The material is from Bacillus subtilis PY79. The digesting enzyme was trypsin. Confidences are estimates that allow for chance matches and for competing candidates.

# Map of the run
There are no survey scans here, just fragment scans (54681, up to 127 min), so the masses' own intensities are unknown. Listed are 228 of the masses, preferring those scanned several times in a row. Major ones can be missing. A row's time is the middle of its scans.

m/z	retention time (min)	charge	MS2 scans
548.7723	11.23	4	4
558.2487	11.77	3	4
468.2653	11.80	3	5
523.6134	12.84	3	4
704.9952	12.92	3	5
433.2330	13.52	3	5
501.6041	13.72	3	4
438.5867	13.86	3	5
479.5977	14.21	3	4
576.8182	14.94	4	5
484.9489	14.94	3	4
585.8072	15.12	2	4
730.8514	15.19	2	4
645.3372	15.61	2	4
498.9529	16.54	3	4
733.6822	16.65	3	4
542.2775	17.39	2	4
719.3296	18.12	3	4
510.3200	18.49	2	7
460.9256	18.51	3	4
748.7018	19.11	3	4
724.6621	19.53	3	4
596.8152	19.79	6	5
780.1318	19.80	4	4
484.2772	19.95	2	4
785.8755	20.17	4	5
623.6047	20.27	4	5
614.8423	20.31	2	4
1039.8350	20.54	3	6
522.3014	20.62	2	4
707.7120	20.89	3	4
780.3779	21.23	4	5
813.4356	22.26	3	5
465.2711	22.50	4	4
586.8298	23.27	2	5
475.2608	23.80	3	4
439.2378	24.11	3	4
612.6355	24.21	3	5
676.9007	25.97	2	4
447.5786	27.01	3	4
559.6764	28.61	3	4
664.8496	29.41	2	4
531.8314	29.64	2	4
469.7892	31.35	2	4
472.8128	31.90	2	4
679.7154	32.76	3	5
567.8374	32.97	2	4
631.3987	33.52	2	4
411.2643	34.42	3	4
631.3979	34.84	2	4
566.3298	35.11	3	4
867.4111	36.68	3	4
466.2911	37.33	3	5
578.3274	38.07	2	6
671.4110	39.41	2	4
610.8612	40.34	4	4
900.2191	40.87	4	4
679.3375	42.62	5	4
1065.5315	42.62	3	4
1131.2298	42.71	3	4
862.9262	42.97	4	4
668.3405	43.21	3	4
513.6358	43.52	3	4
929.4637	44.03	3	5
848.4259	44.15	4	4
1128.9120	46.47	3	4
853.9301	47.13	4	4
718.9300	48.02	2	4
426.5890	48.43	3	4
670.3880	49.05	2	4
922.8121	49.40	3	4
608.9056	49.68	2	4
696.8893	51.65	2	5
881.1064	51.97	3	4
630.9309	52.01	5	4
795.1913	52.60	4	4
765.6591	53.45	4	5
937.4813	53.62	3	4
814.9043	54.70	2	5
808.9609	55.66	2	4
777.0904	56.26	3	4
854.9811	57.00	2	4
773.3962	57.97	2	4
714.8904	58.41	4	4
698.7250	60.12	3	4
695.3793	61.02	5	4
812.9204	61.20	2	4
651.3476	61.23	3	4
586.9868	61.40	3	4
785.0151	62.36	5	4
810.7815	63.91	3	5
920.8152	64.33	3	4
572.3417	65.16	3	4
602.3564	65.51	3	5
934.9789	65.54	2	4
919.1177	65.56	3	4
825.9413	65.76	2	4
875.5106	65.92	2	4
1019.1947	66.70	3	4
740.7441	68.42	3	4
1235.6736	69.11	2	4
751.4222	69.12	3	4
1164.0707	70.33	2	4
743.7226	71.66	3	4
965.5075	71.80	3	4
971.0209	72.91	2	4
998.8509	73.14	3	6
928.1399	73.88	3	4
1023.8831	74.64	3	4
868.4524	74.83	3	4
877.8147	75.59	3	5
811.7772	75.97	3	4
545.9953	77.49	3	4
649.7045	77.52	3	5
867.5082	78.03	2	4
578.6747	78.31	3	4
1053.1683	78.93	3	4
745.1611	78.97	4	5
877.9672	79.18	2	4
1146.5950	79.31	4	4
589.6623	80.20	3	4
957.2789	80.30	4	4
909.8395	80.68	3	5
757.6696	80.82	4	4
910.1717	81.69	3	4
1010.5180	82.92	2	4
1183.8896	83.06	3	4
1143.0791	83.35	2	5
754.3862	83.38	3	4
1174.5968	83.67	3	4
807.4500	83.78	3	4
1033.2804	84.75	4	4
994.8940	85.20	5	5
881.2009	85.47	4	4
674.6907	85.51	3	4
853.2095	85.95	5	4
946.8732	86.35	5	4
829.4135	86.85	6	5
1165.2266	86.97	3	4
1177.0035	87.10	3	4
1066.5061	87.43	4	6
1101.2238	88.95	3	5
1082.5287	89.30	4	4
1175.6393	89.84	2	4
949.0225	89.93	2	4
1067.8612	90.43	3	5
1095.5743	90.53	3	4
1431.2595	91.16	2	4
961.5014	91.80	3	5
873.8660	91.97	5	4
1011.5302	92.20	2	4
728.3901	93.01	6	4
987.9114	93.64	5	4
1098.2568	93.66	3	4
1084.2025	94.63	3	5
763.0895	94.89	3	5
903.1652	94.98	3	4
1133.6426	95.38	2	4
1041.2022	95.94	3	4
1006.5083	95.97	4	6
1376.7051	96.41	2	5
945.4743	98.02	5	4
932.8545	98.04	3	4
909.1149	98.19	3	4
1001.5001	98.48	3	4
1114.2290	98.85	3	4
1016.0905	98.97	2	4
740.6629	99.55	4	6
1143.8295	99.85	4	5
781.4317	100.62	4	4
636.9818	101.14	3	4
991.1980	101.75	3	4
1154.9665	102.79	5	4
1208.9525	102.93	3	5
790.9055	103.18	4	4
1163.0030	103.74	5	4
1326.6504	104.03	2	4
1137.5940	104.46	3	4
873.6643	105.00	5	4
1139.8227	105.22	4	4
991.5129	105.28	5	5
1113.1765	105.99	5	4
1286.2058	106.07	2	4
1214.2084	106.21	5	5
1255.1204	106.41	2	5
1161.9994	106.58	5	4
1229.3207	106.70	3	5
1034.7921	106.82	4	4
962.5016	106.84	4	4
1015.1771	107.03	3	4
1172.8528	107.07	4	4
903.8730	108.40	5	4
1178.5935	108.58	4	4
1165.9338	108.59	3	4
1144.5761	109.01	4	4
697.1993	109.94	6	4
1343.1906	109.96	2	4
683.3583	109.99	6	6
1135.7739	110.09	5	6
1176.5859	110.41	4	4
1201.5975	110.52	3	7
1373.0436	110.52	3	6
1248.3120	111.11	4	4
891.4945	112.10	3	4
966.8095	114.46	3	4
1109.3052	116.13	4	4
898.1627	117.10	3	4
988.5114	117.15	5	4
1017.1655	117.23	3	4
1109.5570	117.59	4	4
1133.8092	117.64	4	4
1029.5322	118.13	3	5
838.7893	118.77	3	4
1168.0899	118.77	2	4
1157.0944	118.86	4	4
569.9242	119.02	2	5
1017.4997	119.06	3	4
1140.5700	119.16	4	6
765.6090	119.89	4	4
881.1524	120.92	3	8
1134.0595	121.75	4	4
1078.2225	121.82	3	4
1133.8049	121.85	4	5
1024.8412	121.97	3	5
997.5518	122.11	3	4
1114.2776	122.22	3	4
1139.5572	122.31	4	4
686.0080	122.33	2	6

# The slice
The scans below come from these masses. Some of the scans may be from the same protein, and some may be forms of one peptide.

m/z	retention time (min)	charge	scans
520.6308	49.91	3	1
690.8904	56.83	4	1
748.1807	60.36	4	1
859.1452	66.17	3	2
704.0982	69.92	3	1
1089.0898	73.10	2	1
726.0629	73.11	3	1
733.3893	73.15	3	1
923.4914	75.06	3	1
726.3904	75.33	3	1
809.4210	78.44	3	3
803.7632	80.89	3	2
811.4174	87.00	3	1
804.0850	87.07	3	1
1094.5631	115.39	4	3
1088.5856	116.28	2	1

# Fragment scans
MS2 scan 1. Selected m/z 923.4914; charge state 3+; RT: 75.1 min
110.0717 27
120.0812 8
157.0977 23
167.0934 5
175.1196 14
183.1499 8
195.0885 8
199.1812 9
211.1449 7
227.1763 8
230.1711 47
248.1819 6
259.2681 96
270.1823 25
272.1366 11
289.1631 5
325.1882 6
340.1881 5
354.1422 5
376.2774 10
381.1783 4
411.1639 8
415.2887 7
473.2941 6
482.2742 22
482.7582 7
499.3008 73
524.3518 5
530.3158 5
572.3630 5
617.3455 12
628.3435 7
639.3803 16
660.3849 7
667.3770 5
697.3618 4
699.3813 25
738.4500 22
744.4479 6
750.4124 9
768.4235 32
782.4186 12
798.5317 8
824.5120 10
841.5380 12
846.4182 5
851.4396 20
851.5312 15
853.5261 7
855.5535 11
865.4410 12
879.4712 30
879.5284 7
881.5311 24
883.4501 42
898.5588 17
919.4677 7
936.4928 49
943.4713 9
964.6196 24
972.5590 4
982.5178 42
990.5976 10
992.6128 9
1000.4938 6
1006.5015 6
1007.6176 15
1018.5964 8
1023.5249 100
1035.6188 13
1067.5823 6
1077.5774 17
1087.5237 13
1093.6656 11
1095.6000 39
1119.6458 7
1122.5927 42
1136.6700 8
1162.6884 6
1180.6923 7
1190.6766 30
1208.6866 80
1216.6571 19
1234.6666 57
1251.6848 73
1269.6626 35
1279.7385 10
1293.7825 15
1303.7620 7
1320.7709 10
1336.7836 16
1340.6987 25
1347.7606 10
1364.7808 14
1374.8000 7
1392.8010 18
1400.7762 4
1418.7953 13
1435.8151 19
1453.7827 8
Identified fragments: no ion series assigned
Peptide call: no reliable match

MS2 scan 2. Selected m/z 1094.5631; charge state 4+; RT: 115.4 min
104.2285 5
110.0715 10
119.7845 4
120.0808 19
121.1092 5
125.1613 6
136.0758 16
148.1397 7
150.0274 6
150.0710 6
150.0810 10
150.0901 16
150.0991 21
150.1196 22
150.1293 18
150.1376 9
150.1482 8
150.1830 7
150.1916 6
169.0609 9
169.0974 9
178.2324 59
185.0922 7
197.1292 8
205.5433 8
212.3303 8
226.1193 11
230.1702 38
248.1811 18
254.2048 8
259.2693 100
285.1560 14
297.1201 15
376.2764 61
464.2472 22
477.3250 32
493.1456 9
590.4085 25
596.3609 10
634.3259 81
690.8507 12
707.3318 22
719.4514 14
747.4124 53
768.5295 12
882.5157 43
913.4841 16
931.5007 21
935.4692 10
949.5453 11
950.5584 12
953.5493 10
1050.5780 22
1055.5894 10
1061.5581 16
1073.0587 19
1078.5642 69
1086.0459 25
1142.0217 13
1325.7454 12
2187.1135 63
Identified fragments:
  376.2764 y(1)
  477.3250 y(2)
  590.4085 y(3)
  719.4514 y(4)
  882.5157 y(5)
  953.5493 y(6)
  1325.7454 y(10)
  634.3259 b(4)
  747.4124 b(5)
  931.5007 b(7)
  1078.5642 b(8)
  913.4841 b(7)-18
  2187.1135 prec^2
  285.1560 internal-IGGG
  120.0808 Imm-F
  136.0758 Imm-Y
  230.1702 intact tag
Peptide call: (+229.16)-TSTDLPSFPALQEDTEC(+57.02)DVTIIGGGITGITTAYELTK(+229.16) selected as M+2
Est. probability: 75%
Not ruled out: (+229.16)-TSTDLPSFPALQ(+0.98)EDTEC(+57.02)DVTIIGGGITGITTAYELTK(+229.16) selected as M+1 - 10%
A deamidated peptide is hard to tell from a heavier isotope of the unmodified one.
Protein: Putative Rieske 2Fe-2S iron-sulfur protein YhfW (yhfW, O07622)

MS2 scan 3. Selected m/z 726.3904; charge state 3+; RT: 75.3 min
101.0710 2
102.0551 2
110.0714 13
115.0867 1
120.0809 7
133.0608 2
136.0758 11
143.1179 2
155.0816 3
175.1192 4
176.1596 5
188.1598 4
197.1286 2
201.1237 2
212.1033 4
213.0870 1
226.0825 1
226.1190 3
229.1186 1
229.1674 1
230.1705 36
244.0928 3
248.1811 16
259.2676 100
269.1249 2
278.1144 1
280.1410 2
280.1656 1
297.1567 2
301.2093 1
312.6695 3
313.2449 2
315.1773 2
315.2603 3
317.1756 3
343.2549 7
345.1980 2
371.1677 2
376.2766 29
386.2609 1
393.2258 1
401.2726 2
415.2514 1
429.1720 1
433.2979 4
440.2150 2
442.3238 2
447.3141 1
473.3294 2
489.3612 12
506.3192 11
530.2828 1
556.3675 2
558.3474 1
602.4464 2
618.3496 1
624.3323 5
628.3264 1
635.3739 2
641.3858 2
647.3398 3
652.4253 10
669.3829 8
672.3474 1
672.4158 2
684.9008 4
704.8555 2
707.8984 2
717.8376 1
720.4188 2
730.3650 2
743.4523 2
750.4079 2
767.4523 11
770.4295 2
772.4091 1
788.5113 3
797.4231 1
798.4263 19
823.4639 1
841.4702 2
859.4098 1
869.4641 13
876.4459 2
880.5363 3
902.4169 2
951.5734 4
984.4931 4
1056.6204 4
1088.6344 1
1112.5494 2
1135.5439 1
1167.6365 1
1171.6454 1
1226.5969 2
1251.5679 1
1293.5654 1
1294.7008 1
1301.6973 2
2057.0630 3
Identified fragments:
  376.2766 y(1)
  489.3612 y(2)
  652.4253 y(3)
  767.4523 y(4)
  880.5363 y(5)
  951.5734 y(6)
  343.2549 b(1)
  506.3192 b(2)
  669.3829 b(3)
  798.4263 b(4)
  869.4641 b(5)
  984.4931 b(6)
  1112.5494 b(7)
  1226.5969 b(8)
  315.2603 a(1)
  641.3858 a(3)
  770.4295 a(4)
  841.4702 a(5)
  429.1720 internal-AN(+0.98)QN
  101.0710 Imm-Q
  102.0551 Imm-E
  136.0758 Imm-Y
  230.1705 intact tag
Peptide call: (+229.16)-LYYEAN(+0.98)QNAIDYIK(+229.16)
Est. probability: 95%
Protein: Putative Rieske 2Fe-2S iron-sulfur protein YhfW (yhfW, O07622)

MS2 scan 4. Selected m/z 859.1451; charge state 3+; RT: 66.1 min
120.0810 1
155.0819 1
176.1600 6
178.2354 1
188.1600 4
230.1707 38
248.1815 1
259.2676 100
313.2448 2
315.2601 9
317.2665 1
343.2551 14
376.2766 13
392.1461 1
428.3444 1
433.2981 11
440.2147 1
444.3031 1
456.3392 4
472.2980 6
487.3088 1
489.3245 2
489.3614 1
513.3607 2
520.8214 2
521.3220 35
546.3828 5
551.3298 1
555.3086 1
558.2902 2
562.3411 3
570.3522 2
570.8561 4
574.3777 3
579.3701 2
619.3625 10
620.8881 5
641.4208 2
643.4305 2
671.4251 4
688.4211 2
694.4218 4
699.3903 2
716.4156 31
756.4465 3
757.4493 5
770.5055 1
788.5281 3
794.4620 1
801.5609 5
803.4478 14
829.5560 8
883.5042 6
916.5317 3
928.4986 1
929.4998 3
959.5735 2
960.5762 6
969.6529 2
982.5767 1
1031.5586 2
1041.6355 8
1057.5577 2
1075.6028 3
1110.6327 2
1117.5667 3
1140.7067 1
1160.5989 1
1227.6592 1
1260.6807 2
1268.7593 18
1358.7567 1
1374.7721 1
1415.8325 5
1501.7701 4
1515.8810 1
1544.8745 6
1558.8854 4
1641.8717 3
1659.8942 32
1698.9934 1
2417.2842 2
Identified fragments:
  376.2766 y(1)
  433.2981 y(2)
  562.3411 y(3)
  619.3625 y(4)
  716.4156 y(5)
  803.4478 y(6)
  916.5317 y(7)
  1031.5586 y(8)
  1160.5989 y(9)
  343.2551 b(1)
  472.2980 b(2)
  829.5560 b(3)
  1041.6355 b(5)
  521.3220 b(5)^2
  1140.7067 b(6)
  570.8561 b(6)^2
  1268.7593 b(7)
  1415.8325 b(8)
  1544.8745 b(9)
  1659.8942 b(10)
  699.3903 y(5)-17
  315.2601 a(1)
  444.3031 a(2)
  801.5609 a(3)
  155.0819 internal-PG
  392.1461 internal-FED
  440.2147 internal-PDVQ
  487.3088 internal-EK(+229.16)
  120.0810 Imm-F
  230.1707 intact tag
Peptide call: (+229.16)-LEK(+229.16)PDVQFEDISPGEGK(+229.16)
Est. probability: 99%
Protein: Putative Rieske 2Fe-2S iron-sulfur protein YhfW (yhfW, O07622)

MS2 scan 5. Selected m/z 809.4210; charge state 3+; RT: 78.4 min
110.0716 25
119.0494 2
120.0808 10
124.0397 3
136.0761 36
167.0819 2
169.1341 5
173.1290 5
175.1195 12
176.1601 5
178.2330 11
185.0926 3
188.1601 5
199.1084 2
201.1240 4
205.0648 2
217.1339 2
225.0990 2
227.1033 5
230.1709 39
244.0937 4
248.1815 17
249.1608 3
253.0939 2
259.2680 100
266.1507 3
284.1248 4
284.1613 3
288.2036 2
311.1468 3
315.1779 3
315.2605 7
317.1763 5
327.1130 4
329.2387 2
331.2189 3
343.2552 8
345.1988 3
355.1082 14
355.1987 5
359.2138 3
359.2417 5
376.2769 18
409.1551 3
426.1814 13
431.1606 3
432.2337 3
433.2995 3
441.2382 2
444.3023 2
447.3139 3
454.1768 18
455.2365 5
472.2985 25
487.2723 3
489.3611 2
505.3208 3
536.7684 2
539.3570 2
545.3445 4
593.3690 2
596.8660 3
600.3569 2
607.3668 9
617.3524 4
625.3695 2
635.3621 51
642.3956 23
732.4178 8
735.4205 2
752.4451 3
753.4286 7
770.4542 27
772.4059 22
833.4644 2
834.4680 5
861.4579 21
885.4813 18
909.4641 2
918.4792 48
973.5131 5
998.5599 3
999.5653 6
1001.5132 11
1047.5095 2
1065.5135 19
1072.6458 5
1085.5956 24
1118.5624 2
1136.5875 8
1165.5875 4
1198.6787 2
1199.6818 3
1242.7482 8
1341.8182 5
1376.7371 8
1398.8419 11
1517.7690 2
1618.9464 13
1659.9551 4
Identified fragments:
  175.1195 y(1)
  288.2036 y(2)
  359.2417 y(3)
  545.3445 y(5)
  642.3956 y(6)
  770.4542 y(7)
  885.4813 y(8)
  998.5599 y(9)
  1085.5956 y(10)
  1198.6787 y(11)
  343.2552 b(1)
  472.2985 b(2)
  635.3621 b(3)
  732.4178 b(4)
  861.4579 b(5)
  918.4792 b(6)
  1065.5135 b(7)
  625.3695 y(6)-17
  752.4451 y(7)-18
  753.4286 y(7)-17
  617.3524 b(3)-18
  1001.5132 b(7)-64
  1047.5095 b(7)-18
  315.2605 a(1)
  444.3023 a(2)
  607.3668 a(3)
  833.4644 a(5)
  167.0819 internal-PS-18
  173.1290 internal-LS-28
  185.0926 internal-PS
  199.1084 internal-PE-28
  201.1240 internal-LS
  205.0648 internal-GM(+15.99)
  227.1033 internal-PE
  244.0937 internal-DQ
  266.1507 internal-PSV-18
  284.1248 internal-PEG
  284.1613 internal-PSV
  355.1987 internal-PSVA
  431.1606 internal-PEGM(+15.99)
  136.0761 Imm-Y
  230.1709 intact tag
  1199.6818 y(11) iso1
Peptide call: (+229.16)-IEYPEGM(+15.99)YLSIDQPSVALR
Est. probability: 99%
Protein: Putative Rieske 2Fe-2S iron-sulfur protein YhfW (yhfW, O07622)

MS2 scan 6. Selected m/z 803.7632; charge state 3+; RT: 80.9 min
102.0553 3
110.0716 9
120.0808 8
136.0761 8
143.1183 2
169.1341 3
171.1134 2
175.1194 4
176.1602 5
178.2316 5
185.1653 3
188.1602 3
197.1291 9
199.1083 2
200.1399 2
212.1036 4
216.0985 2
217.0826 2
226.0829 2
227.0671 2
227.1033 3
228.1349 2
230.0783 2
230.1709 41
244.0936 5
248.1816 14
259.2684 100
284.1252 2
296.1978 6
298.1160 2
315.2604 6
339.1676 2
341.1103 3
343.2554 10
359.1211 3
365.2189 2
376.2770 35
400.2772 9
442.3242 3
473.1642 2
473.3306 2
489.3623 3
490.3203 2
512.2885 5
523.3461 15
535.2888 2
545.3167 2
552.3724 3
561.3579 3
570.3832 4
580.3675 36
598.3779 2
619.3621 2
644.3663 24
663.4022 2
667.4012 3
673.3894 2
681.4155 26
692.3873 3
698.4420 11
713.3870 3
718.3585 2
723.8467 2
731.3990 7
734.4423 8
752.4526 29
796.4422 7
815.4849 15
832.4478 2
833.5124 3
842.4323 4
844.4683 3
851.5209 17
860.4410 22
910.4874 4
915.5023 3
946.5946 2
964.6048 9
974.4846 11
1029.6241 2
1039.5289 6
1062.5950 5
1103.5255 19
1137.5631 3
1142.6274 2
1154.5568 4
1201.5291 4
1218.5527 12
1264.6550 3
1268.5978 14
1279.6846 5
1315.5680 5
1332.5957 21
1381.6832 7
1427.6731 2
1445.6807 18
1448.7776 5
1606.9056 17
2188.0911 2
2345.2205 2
Identified fragments:
  376.2770 y(1)
  523.3461 y(2)
  580.3675 y(3)
  681.4155 y(4)
  752.4526 y(5)
  851.5209 y(6)
  964.6048 y(7)
  343.2554 b(1)
  400.2772 b(2)
  644.3663 b(4)
  731.3990 b(5)
  860.4410 b(6)
  974.4846 b(7)
  1103.5255 b(8)
  1218.5527 b(9)
  1332.5957 b(10)
  1445.6807 b(11)
  663.4022 y(4)-18
  734.4423 y(5)-18
  833.5124 y(6)-18
  946.5946 y(7)-18
  667.4012 b(5)-64
  713.3870 b(5)-18
  796.4422 b(6)-64
  842.4323 b(6)-18
  910.4874 b(7)-64
  1039.5289 b(8)-64
  1154.5568 b(9)-64
  1201.5291 b(9)-17
  1268.5978 b(10)-64
  1315.5680 b(10)-17
  1381.6832 b(11)-64
  1427.6731 b(11)-18
  315.2604 a(1)
  832.4478 a(6)
  143.1183 internal-VA-28
  171.1134 internal-VA
  200.1399 internal-NI-28
  216.0985 internal-EN-28
  217.0826 internal-SE
  226.0829 internal-EN-18
  228.1349 internal-NI
  230.0783 internal-DN
  244.0936 internal-EN
  341.1103 internal-NED-18
  359.1211 internal-NED
  473.1642 internal-NEDN
  102.0553 Imm-E
  120.0808 Imm-F
  230.1709 intact tag
Peptide call: (+229.16)-IGPM(+15.99)SENEDNILVATGFK(+229.16)
Est. probability: 99%
Protein: Putative Rieske 2Fe-2S iron-sulfur protein YhfW (yhfW, O07622)

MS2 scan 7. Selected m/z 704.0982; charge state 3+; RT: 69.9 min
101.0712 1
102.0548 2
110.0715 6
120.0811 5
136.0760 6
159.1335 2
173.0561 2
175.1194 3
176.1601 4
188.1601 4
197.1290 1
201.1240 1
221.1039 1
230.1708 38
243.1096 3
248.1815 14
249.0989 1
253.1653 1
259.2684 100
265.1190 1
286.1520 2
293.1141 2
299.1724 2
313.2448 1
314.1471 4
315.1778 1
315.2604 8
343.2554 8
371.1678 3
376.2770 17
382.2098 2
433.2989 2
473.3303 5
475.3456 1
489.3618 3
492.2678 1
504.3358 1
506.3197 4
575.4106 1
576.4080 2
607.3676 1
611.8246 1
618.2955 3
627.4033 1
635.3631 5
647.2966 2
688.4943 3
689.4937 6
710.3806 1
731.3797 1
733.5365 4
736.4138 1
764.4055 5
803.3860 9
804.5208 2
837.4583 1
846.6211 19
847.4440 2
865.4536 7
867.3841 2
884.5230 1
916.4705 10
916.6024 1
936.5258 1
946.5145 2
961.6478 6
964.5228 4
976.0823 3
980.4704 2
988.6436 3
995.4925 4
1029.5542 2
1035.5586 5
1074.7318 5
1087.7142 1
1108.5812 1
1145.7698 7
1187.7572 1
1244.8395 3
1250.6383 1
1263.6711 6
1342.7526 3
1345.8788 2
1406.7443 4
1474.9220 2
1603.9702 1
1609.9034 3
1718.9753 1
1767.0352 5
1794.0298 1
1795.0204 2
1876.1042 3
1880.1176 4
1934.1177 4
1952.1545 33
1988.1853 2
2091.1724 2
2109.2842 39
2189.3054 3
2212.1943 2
Identified fragments:
  376.2770 y(1)
  733.5365 y(2)
  846.6211 y(3)
  961.6478 y(4)
  1074.7318 y(5)
  1145.7698 y(6)
  1244.8395 y(7)
  1345.8788 y(8)
  1474.9220 y(9)
  1603.9702 y(10)
  1767.0352 y(11)
  343.2554 b(1)
  506.3197 b(2)
  635.3631 b(3)
  764.4055 b(4)
  865.4536 b(5)
  964.5228 b(6)
  1035.5586 b(7)
  1263.6711 b(9)
  847.4440 b(5)-18
  946.5145 b(6)-18
  315.2604 a(1)
  607.3676 a(3)
  736.4138 a(4)
  837.4583 a(5)
  936.5258 a(6)
  2109.2842 prec
  102.0548 Imm-E
  136.0760 Imm-Y
  230.1708 intact tag
Peptide call: (+229.16)-IYEETVALDIK(+229.16)K(+229.16) selected as M+1
Est. probability: 99%
Protein: Putative Rieske 2Fe-2S iron-sulfur protein YhfW (yhfW, O07622)

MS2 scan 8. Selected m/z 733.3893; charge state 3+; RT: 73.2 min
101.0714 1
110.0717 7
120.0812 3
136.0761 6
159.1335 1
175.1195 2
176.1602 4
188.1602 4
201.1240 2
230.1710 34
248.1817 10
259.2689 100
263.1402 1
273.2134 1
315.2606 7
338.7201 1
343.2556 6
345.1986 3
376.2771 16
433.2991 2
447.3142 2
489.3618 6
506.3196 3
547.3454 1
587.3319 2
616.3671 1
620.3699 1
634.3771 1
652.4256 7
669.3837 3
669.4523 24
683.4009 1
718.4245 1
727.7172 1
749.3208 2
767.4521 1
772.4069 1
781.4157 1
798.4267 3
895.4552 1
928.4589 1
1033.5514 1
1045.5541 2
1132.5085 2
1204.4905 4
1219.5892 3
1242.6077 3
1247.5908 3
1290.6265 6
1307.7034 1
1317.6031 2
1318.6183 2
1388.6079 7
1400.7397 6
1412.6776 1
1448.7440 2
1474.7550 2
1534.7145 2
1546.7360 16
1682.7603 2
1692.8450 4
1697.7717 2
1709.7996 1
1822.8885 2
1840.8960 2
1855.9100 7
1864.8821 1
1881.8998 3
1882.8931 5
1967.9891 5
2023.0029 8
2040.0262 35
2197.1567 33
Identified fragments: no ion series assigned
Peptide call: not identified

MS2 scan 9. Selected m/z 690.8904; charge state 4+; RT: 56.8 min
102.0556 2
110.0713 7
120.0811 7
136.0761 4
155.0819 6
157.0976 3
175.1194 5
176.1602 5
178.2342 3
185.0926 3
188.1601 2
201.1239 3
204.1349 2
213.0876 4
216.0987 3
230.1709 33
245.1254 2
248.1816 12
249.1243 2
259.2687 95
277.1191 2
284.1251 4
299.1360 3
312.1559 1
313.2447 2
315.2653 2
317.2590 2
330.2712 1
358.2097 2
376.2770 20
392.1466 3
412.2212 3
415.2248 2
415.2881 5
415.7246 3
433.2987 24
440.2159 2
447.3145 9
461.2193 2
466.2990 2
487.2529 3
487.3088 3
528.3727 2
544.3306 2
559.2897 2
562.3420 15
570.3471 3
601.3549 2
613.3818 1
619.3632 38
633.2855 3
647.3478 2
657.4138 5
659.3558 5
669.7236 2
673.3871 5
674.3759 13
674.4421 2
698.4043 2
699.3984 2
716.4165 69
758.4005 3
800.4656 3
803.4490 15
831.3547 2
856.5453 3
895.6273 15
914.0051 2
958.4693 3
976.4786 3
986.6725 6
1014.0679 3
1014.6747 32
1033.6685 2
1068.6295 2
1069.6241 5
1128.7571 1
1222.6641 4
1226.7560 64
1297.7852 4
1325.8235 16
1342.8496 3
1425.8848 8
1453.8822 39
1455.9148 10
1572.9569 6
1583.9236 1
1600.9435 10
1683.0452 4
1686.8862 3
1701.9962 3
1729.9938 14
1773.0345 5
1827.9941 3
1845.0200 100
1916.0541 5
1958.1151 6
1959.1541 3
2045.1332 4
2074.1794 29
Relative to scan 4, this peptide measures about 185.12 Da heavier. Shared peaks include that scan's y(1), y(2), y(3), y(4), y(5) and y(6). Moved by the same mass: scan 4's b(1) to 528.3727 (b(3) here), b(2) to 657.4138 (b(4) here), b(3) to 1014.6747 (b(5) here), b(5) to 1226.7560 (b(7) here), b(6) to 1325.8235 (b(8) here).
Identified fragments:
  376.2770 y(1)
  433.2987 y(2)
  562.3420 y(3)
  619.3632 y(4)
  716.4165 y(5)
  803.4490 y(6)
  415.2881 b(2)
  528.3727 b(3)
  657.4138 b(4)
  1014.6747 b(5)
  1226.7560 b(7)
  1325.8235 b(8)
  1453.8822 b(9)
  1600.9435 b(10)
  1729.9938 b(11)
  1845.0200 b(12)
  1958.1151 b(13)
  2045.1332 b(14)
  544.3306 y(3)-18
  601.3549 y(4)-18
  698.4043 y(5)-18
  1583.9236 b(10)-17
  1827.9941 b(12)-17
  914.0051 b(12)-18^2
  1014.0679 b(14)-18^2
  1425.8848 a(9)
  1572.9569 a(10)
  1701.9962 a(11)
  155.0819 internal-PG
  157.0976 internal-SP-28
  185.0926 internal-SP
  201.1239 internal-IS
  213.0876 internal-PD
  249.1243 internal-FE-28
  277.1191 internal-FE
  284.1251 internal-PGE
  312.1559 internal-PDV
  392.1466 internal-FED
  440.2159 internal-PDVQ
  487.3088 internal-EK(+229.16)
  570.3471 internal-K(+229.16)PD
  102.0556 Imm-E
  120.0811 Imm-F
  230.1709 intact tag
Peptide call: GK(+229.16)LEK(+229.16)PDVQFEDISPGEGK(+229.16)
Est. probability: 99%
Protein: Putative Rieske 2Fe-2S iron-sulfur protein YhfW (yhfW, O07622)

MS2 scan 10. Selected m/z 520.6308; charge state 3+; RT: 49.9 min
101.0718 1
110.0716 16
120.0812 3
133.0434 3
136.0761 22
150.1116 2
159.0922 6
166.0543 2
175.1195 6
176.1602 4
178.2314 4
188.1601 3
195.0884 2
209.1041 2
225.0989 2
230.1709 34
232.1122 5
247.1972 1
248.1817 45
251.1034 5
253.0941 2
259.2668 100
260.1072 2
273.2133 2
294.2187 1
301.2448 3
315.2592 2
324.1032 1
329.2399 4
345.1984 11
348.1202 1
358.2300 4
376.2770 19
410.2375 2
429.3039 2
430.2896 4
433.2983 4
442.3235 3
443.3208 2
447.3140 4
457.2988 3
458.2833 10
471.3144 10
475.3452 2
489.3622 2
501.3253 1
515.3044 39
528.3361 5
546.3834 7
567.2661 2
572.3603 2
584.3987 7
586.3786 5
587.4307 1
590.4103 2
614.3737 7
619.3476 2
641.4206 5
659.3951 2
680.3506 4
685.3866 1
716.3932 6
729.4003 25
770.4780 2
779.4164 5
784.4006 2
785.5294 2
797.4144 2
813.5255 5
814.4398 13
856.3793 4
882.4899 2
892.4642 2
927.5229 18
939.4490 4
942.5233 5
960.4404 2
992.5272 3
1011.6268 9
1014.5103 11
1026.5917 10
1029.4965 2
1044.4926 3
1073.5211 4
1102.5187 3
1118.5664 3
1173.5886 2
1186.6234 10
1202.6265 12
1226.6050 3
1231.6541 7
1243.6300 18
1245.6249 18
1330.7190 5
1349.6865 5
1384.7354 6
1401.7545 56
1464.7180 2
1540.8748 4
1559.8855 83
Identified fragments:
  376.2770 y(1)
  447.3140 y(2)
  546.3834 y(3)
  1118.5664 y(8)
  1231.6541 y(9)
  329.2399 b(1)
  442.3235 b(2)
  1014.5103 b(7)
  429.3039 y(2)-18
  430.2896 y(2)-17
  301.2448 a(1)
  1559.8855 prec
  136.0761 Imm-Y
  230.1709 intact tag
Peptide call: (+229.16)-VISYNADVAK(+229.16), carrying a sodium ion in place of a proton (+21.982 Da) at an undetermined site
Est. probability: 40%
Not ruled out: something else - 60%
Protein: Putative Rieske 2Fe-2S iron-sulfur protein YhfW (yhfW, O07622), if the peptide is right

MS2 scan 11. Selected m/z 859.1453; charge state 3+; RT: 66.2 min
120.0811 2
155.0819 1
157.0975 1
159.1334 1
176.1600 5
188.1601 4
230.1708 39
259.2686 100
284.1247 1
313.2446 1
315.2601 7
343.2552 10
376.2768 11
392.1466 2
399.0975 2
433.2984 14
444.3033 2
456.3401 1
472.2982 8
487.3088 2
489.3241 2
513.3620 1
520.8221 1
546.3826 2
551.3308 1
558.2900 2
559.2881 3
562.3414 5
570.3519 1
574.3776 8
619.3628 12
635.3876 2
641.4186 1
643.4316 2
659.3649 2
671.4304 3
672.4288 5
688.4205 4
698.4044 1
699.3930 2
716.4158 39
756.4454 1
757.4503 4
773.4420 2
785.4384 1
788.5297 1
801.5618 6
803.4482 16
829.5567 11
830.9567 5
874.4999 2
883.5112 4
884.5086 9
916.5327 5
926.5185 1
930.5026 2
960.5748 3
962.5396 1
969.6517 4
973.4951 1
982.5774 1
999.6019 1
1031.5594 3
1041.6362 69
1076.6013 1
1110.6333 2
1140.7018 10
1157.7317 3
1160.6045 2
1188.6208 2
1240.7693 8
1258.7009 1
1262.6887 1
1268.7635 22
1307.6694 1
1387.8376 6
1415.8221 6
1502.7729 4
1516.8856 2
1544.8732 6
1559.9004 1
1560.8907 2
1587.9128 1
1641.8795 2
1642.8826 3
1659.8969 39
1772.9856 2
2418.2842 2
Same precursor as scan 4 and at about the same time. Recurring here: scan 4's y(2), y(3), y(4), y(5), y(6), y(7), y(8) and y(9).
Identified fragments:
  376.2768 y(1)
  433.2984 y(2)
  562.3414 y(3)
  619.3628 y(4)
  716.4158 y(5)
  803.4482 y(6)
  916.5327 y(7)
  1031.5594 y(8)
  1160.6045 y(9)
  1307.6694 y(10)
  343.2552 b(1)
  472.2982 b(2)
  829.5567 b(3)
  1041.6362 b(5)
  1140.7018 b(6)
  1268.7635 b(7)
  1415.8221 b(8)
  1544.8732 b(9)
  1659.8969 b(10)
  1772.9856 b(11)
  698.4044 y(5)-18
  699.3930 y(5)-17
  785.4384 y(6)-18
  1641.8795 b(10)-18
  1642.8826 b(10)-17
  315.2601 a(1)
  444.3033 a(2)
  801.5618 a(3)
  1240.7693 a(7)
  1387.8376 a(8)
  1516.8856 a(9)
  155.0819 internal-PG
  284.1247 internal-PGE
  392.1466 internal-FED
  487.3088 internal-EK(+229.16)
  120.0811 Imm-F
  230.1708 intact tag
Peptide call: (+229.16)-LEK(+229.16)PDVQFEDISPGEGK(+229.16)
Est. probability: 99%
Protein: Putative Rieske 2Fe-2S iron-sulfur protein YhfW (yhfW, O07622)

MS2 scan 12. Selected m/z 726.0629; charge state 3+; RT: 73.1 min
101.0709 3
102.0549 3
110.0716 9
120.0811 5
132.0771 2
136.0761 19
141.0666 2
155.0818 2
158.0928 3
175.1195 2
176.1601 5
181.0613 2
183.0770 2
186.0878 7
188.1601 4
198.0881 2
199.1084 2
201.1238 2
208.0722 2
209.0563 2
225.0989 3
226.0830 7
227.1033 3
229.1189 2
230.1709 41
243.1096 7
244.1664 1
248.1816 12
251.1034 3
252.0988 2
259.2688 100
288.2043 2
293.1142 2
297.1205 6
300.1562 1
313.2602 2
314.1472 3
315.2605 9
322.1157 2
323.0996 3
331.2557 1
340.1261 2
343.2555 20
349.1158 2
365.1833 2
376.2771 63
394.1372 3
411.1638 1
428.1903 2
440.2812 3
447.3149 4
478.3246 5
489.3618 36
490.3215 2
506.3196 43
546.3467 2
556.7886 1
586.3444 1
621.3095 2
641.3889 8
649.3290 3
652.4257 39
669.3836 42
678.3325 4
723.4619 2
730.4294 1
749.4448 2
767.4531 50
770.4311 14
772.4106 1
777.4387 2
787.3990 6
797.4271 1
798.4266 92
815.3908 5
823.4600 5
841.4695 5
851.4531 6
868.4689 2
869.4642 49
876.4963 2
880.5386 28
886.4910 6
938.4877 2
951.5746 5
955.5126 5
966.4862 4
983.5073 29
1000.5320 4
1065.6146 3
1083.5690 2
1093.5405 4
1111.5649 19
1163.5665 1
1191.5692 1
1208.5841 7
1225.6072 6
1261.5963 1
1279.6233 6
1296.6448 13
Relative to scan 3, this peptide measures about 0.98 Da lighter. The peaks in common include scan 3's b(4), b(5), y(1), y(2), y(3), y(4), y(5) and y(6). Shifted by that mass: that scan's b(6) to 983.5073, b(7) to 1111.5649, b(8) to 1225.6072.
Identified fragments:
  376.2771 y(1)
  489.3618 y(2)
  652.4257 y(3)
  767.4531 y(4)
  880.5386 y(5)
  951.5746 y(6)
  1065.6146 y(7)
  343.2555 b(1)
  506.3196 b(2)
  669.3836 b(3)
  798.4266 b(4)
  869.4642 b(5)
  983.5073 b(6)
  1111.5649 b(7)
  1225.6072 b(8)
  1296.6448 b(9)
  749.4448 y(4)-18
  851.4531 b(5)-18
  966.4862 b(6)-17
  1208.5841 b(8)-17
  1279.6233 b(9)-17
  315.2605 a(1)
  478.3246 a(2)
  641.3889 a(3)
  770.4311 a(4)
  841.4695 a(5)
  955.5126 a(6)
  1083.5690 a(7)
  158.0928 internal-AN-28
  186.0878 internal-AN
  201.1238 internal-ID-28
  229.1189 internal-ID
  243.1096 internal-NQ
  293.1142 internal-YE
  300.1562 internal-AID
  314.1472 internal-ANQ
  428.1903 internal-ANQN
  101.0709 Imm-Q
  102.0549 Imm-E
  136.0761 Imm-Y
  230.1709 intact tag
Peptide call: (+229.16)-LYYEANQNAIDYIK(+229.16)
Est. probability: 99%
Protein: Putative Rieske 2Fe-2S iron-sulfur protein YhfW (yhfW, O07622)

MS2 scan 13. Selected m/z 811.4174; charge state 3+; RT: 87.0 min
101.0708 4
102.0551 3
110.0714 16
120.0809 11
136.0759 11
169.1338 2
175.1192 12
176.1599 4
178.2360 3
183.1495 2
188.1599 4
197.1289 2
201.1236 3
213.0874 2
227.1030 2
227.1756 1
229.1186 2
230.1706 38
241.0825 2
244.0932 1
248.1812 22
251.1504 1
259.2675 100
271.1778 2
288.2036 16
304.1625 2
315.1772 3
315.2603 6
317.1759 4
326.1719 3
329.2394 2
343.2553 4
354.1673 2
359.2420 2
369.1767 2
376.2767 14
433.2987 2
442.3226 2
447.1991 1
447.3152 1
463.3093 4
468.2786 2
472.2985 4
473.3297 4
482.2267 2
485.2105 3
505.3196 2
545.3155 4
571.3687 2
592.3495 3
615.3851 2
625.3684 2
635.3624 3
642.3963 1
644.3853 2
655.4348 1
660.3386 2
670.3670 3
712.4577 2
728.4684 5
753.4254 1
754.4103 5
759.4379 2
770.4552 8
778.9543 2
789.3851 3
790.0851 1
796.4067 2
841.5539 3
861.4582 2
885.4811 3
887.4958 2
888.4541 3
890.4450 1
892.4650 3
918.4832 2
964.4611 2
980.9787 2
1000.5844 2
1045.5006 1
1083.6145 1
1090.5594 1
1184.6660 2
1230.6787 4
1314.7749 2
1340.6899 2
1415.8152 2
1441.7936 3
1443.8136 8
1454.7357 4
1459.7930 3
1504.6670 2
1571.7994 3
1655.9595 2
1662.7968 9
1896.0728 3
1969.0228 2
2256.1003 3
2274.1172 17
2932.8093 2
Against scan 5, the neutral mass is about 5.99 Da heavier. Recurring here: that scan's b(3), b(5), b(6), y(1), y(2), y(3), y(6) and y(7).
Identified fragments:
  175.1192 y(1)
  288.2036 y(2)
  359.2420 y(3)
  642.3963 y(6)
  770.4552 y(7)
  1571.7994 y(14)
  980.9787 y(17)^2
  1045.5006 y(18)^2
  343.2553 b(1)
  472.2985 b(2)
  635.3624 b(3)
  861.4582 b(5)
  918.4832 b(6)
  1662.7968 b(12)
  271.1778 y(2)-17
  625.3684 y(6)-17
  753.4254 y(7)-17
  890.4450 y(8)-17
  1090.5594 y(10)-17
  315.2603 a(1)
  101.0708 Imm-Q
  102.0551 Imm-E
  136.0759 Imm-Y
  230.1706 intact tag
Peptide call: (+229.16)-IEYPEGMYLSIDQPSVALR and a sodium ion in place of a proton (+21.982 Da), position not fixed by the fragments
Est. probability: 90%
Protein: Putative Rieske 2Fe-2S iron-sulfur protein YhfW (yhfW, O07622)

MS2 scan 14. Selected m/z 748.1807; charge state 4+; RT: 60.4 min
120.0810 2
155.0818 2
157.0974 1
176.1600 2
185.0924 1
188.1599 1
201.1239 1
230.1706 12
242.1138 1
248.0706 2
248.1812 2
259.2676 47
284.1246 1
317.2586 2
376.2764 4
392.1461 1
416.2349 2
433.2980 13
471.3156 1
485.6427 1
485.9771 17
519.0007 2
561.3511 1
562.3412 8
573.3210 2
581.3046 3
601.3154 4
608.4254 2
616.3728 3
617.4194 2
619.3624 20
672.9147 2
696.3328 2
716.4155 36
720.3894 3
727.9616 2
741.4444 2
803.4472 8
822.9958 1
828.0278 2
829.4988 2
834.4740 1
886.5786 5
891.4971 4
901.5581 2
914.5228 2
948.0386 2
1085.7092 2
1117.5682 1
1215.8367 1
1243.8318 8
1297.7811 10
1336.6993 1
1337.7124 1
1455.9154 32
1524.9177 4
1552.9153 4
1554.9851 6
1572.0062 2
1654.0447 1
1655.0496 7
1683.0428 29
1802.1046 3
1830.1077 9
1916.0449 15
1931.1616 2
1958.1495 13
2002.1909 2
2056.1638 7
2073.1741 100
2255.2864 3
Relative to scan 9, this peptide measures about 229.16 Da heavier. Shared peaks include that scan's y(1), y(2), y(3), y(4), y(5) and y(6). Moved by the same mass: scan 9's b(4) to 886.5786, b(5) to 1243.8318, b(7) to 1455.9154, b(8) to 1554.9851, b(9) to 1683.0428.
Identified fragments:
  376.2764 y(1)
  433.2980 y(2)
  562.3412 y(3)
  619.3624 y(4)
  716.4155 y(5)
  803.4472 y(6)
  886.5786 b(4)
  1243.8318 b(5)
  1455.9154 b(7)
  485.9771 b(7)^3
  1554.9851 b(8)
  519.0007 b(8)^3
  1683.0428 b(9)
  1830.1077 b(10)
  2056.1638 b(12)-18
  1215.8367 a(5)
  1655.0496 a(9)
  155.0818 internal-PG
  157.0974 internal-SP-28
  185.0924 internal-SP
  201.1239 internal-IS
  242.1138 internal-SPG
  284.1246 internal-PGE
  392.1461 internal-FED
  120.0810 Imm-F
  230.1706 intact tag
Peptide call: (+229.16)-GK(+229.16)LEK(+229.16)PDVQFEDISPGEGK(+229.16)
Est. probability: 99%
Protein: Putative Rieske 2Fe-2S iron-sulfur protein YhfW (yhfW, O07622)

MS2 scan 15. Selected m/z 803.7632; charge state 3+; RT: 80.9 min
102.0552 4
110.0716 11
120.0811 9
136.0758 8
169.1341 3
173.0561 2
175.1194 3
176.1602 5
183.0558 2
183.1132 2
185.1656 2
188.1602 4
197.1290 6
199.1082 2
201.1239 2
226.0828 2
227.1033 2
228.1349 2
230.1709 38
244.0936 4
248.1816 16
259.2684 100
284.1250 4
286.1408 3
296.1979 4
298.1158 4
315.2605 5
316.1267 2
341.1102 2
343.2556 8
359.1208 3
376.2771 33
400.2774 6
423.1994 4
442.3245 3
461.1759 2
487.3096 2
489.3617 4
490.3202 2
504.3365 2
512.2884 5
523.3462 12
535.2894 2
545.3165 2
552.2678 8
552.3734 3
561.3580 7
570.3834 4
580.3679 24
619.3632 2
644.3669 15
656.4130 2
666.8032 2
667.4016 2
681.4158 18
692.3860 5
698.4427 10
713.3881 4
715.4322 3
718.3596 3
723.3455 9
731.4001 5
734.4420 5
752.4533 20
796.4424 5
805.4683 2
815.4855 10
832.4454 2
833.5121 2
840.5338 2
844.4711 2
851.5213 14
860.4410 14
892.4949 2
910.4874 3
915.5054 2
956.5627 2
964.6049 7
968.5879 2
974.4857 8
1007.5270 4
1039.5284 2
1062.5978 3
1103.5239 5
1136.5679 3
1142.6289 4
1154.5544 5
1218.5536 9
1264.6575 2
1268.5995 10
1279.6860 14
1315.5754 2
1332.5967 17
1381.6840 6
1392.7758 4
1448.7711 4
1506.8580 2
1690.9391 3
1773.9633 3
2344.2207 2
The same precursor as scan 6 and at about the same time. The peaks in common include scan 6's b(10), y(1), y(2), y(3), y(4), y(5), y(6) and y(7).
Identified fragments:
  376.2771 y(1)
  523.3462 y(2)
  580.3679 y(3)
  681.4158 y(4)
  752.4533 y(5)
  851.5213 y(6)
  964.6049 y(7)
  343.2556 b(1)
  400.2774 b(2)
  644.3669 b(4)
  731.4001 b(5)
  860.4410 b(6)
  974.4857 b(7)
  1103.5239 b(8)
  1218.5536 b(9)
  1332.5967 b(10)
  734.4420 y(5)-18
  833.5121 y(6)-18
  667.4016 b(5)-64
  713.3881 b(5)-18
  796.4424 b(6)-64
  910.4874 b(7)-64
  1039.5284 b(8)-64
  1154.5544 b(9)-64
  1268.5995 b(10)-64
  1315.5754 b(10)-17
  1381.6840 b(11)-64
  315.2605 a(1)
  832.4454 a(6)
  341.1102 internal-NED-18
  359.1208 internal-NED
  102.0552 Imm-E
  120.0811 Imm-F
  230.1709 intact tag
Peptide call: (+229.16)-IGPM(+15.99)SENEDNILVATGFK(+229.16)
Est. probability: 99%
Protein: Putative Rieske 2Fe-2S iron-sulfur protein YhfW (yhfW, O07622)

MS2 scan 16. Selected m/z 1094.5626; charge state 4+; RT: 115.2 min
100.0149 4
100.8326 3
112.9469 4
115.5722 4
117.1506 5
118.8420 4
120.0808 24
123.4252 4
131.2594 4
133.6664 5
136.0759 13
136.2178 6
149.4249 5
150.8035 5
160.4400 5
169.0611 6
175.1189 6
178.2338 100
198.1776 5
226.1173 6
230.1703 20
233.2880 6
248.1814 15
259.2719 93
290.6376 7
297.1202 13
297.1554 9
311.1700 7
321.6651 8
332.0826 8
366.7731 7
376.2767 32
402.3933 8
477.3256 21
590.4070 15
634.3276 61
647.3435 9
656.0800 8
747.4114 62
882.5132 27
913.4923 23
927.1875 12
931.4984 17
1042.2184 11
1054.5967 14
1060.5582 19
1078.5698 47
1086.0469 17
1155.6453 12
Identified fragments:
  376.2767 y(1)
  477.3256 y(2)
  590.4070 y(3)
  882.5132 y(5)
  1054.5967 y(7)
  1155.6453 y(8)
  634.3276 b(4)
  747.4114 b(5)
  931.4984 b(7)
  1078.5698 b(8)
  913.4923 b(7)-18
  1060.5582 b(8)-18
  120.0808 Imm-F
  136.0759 Imm-Y
  230.1703 intact tag
Peptide call: (+229.16)-TSTDLPSFPALQEDTEC(+57.02)DVTIIGGGITGITTAYELTK(+229.16) selected as M+2
Est. probability: 75%
Not ruled out: (+229.16)-TSTDLPSFPALQ(+0.98)EDTEC(+57.02)DVTIIGGGITGITTAYELTK(+229.16) selected as M+1 - 15%
A deamidated peptide is hard to tell from a heavier isotope of the unmodified one.
Protein: Putative Rieske 2Fe-2S iron-sulfur protein YhfW (yhfW, O07622)

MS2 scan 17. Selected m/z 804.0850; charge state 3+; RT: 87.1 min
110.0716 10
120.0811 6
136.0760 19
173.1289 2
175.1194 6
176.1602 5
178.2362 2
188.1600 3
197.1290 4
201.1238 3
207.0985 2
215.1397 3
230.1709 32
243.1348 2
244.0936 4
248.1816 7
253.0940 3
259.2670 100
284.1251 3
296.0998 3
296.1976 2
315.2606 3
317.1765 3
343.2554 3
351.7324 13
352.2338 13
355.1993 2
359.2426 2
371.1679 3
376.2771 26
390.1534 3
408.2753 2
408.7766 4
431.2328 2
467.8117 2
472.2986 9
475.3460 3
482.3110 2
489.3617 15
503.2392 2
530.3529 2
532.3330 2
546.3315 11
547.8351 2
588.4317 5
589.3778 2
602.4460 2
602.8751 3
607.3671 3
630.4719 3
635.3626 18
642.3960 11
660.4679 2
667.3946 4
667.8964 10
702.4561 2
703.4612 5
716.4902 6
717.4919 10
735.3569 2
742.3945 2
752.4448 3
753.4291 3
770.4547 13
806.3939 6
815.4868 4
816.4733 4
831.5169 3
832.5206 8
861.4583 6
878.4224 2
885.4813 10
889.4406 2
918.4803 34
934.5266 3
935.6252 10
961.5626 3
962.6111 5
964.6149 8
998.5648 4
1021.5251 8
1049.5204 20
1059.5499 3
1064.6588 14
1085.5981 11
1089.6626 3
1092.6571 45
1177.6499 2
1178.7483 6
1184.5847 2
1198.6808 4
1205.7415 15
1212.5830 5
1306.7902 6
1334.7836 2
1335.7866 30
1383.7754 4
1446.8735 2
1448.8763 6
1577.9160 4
Compared with scan 5, this peptide measures about 16.01 Da lighter. Shared peaks include scan 5's y(1), y(3), y(6), y(7), y(8), y(9), y(10) and y(11). Moved by the same mass: scan 5's b(7) to 1049.5204.
Identified fragments:
  175.1194 y(1)
  359.2426 y(3)
  642.3960 y(6)
  770.4547 y(7)
  885.4813 y(8)
  998.5648 y(9)
  1085.5981 y(10)
  1198.6808 y(11)
  343.2554 b(1)
  472.2986 b(2)
  635.3626 b(3)
  861.4583 b(5)
  918.4803 b(6)
  1049.5204 b(7)
  1212.5830 b(8)
  752.4448 y(7)-18
  753.4291 y(7)-17
  315.2606 a(1)
  607.3671 a(3)
  1021.5251 a(7)
  1184.5847 a(8)
  284.1251 internal-PEG
  355.1993 internal-PSVA
  136.0760 Imm-Y
  230.1709 intact tag
Peptide call: (+229.16)-IEYPEGMYLSIDQPSVALR
Est. probability: 90%
Protein: Putative Rieske 2Fe-2S iron-sulfur protein YhfW (yhfW, O07622)

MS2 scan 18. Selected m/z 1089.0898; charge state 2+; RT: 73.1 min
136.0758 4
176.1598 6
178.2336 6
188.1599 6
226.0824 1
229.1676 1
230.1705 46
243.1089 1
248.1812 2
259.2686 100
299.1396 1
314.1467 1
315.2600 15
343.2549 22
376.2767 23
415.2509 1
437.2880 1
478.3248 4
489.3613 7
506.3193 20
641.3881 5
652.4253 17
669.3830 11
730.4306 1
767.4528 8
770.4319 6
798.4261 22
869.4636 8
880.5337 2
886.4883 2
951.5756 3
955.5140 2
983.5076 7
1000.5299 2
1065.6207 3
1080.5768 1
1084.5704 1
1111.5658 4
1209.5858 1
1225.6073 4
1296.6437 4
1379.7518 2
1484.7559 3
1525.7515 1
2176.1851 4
Identified fragments:
  376.2767 y(1)
  489.3613 y(2)
  652.4253 y(3)
  767.4528 y(4)
  880.5337 y(5)
  951.5756 y(6)
  1065.6207 y(7)
  343.2549 b(1)
  506.3193 b(2)
  669.3830 b(3)
  798.4261 b(4)
  869.4636 b(5)
  983.5076 b(6)
  1111.5658 b(7)
  1225.6073 b(8)
  1296.6437 b(9)
  315.2600 a(1)
  478.3248 a(2)
  641.3881 a(3)
  770.4319 a(4)
  955.5140 a(6)
  2176.1851 prec
  243.1089 internal-NQ
  314.1467 internal-ANQ
  136.0758 Imm-Y
  230.1705 intact tag
Peptide call: (+229.16)-LYYEANQNAIDYIK(+229.16) selected as M+1
Est. probability: 99%
Protein: Putative Rieske 2Fe-2S iron-sulfur protein YhfW (yhfW, O07622)

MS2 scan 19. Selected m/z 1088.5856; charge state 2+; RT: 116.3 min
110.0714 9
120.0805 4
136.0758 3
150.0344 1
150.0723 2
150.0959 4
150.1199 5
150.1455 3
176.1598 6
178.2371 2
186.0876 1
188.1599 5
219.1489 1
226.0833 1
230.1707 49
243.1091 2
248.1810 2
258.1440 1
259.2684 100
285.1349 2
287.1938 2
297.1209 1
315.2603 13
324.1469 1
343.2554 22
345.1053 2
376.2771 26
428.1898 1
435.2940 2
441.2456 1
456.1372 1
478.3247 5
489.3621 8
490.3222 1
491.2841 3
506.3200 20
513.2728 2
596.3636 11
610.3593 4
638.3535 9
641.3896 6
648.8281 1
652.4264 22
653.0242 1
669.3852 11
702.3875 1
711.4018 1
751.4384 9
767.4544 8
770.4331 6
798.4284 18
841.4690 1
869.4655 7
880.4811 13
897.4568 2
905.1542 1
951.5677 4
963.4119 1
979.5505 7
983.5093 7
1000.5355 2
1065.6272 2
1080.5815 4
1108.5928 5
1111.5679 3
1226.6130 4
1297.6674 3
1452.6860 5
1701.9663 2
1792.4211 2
Same neutral mass as scan 12, at another charge, but 43 min later. Shared peaks include scan 12's b(6), b(7), y(1), y(2), y(3), y(4), y(6) and y(7).
Identified fragments:
  376.2771 y(1)
  489.3621 y(2)
  652.4264 y(3)
  767.4544 y(4)
  951.5677 y(6)
  1065.6272 y(7)
  343.2554 b(1)
  506.3200 b(2)
  669.3852 b(3)
  798.4284 b(4)
  869.4655 b(5)
  983.5093 b(6)
  1111.5679 b(7)
  315.2603 a(1)
  478.3247 a(2)
  641.3896 a(3)
  770.4331 a(4)
  841.4690 a(5)
  428.1898 internal-ANQN
  136.0758 Imm-Y
  230.1707 intact tag
Peptide call: (+229.16)-LYYEANQNAIDYIK(+229.16)
Est. probability: 99%
Protein: Putative Rieske 2Fe-2S iron-sulfur protein YhfW (yhfW, O07622)

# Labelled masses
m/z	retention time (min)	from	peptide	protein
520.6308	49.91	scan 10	(+229.16)-VISYNADVAK(+229.16) plus a sodium ion in place of a proton (+21.982 Da), site not determined (only a guess)	yhfW, if the peptide is right
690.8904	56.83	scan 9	GK(+229.16)LEK(+229.16)PDVQFEDISPGEGK(+229.16)	yhfW
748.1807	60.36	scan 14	(+229.16)-GK(+229.16)LEK(+229.16)PDVQFEDISPGEGK(+229.16)	yhfW
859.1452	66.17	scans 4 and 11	(+229.16)-LEK(+229.16)PDVQFEDISPGEGK(+229.16)	yhfW
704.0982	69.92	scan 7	(+229.16)-IYEETVALDIK(+229.16)K(+229.16) selected as M+1	yhfW
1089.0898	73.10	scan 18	(+229.16)-LYYEANQNAIDYIK(+229.16) selected as M+1	yhfW
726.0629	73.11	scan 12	(+229.16)-LYYEANQNAIDYIK(+229.16)	yhfW
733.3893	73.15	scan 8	not assigned	-
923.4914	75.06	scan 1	not assigned	-
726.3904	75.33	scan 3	(+229.16)-LYYEAN(+0.98)QNAIDYIK(+229.16)	yhfW
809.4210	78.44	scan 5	(+229.16)-IEYPEGM(+15.99)YLSIDQPSVALR	yhfW
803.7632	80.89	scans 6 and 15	(+229.16)-IGPM(+15.99)SENEDNILVATGFK(+229.16)	yhfW
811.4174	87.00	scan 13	(+229.16)-IEYPEGMYLSIDQPSVALR with a sodium ion in place of a proton (+21.982 Da); the site is not settled	yhfW
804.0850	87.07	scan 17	(+229.16)-IEYPEGMYLSIDQPSVALR	yhfW
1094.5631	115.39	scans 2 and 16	(+229.16)-TSTDLPSFPALQEDTEC(+57.02)DVTIIGGGITGITTAYELTK(+229.16) selected as M+2 (uncertain)	yhfW
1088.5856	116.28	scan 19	(+229.16)-LYYEANQNAIDYIK(+229.16)	yhfW

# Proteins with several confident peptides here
- Scans 2, 3, 4, 5, 6, 7, 9, 11, 12, 13, 14, 15, 16, 17, 18 and 19: 7 peptides of Putative Rieske 2Fe-2S iron-sulfur protein YhfW (yhfW, O07622). These scans cover residues 17-53, 100-113, 201-212, 264-282, 345-362 and 419-437 of its 509 residues. Scan 10 may belong here too.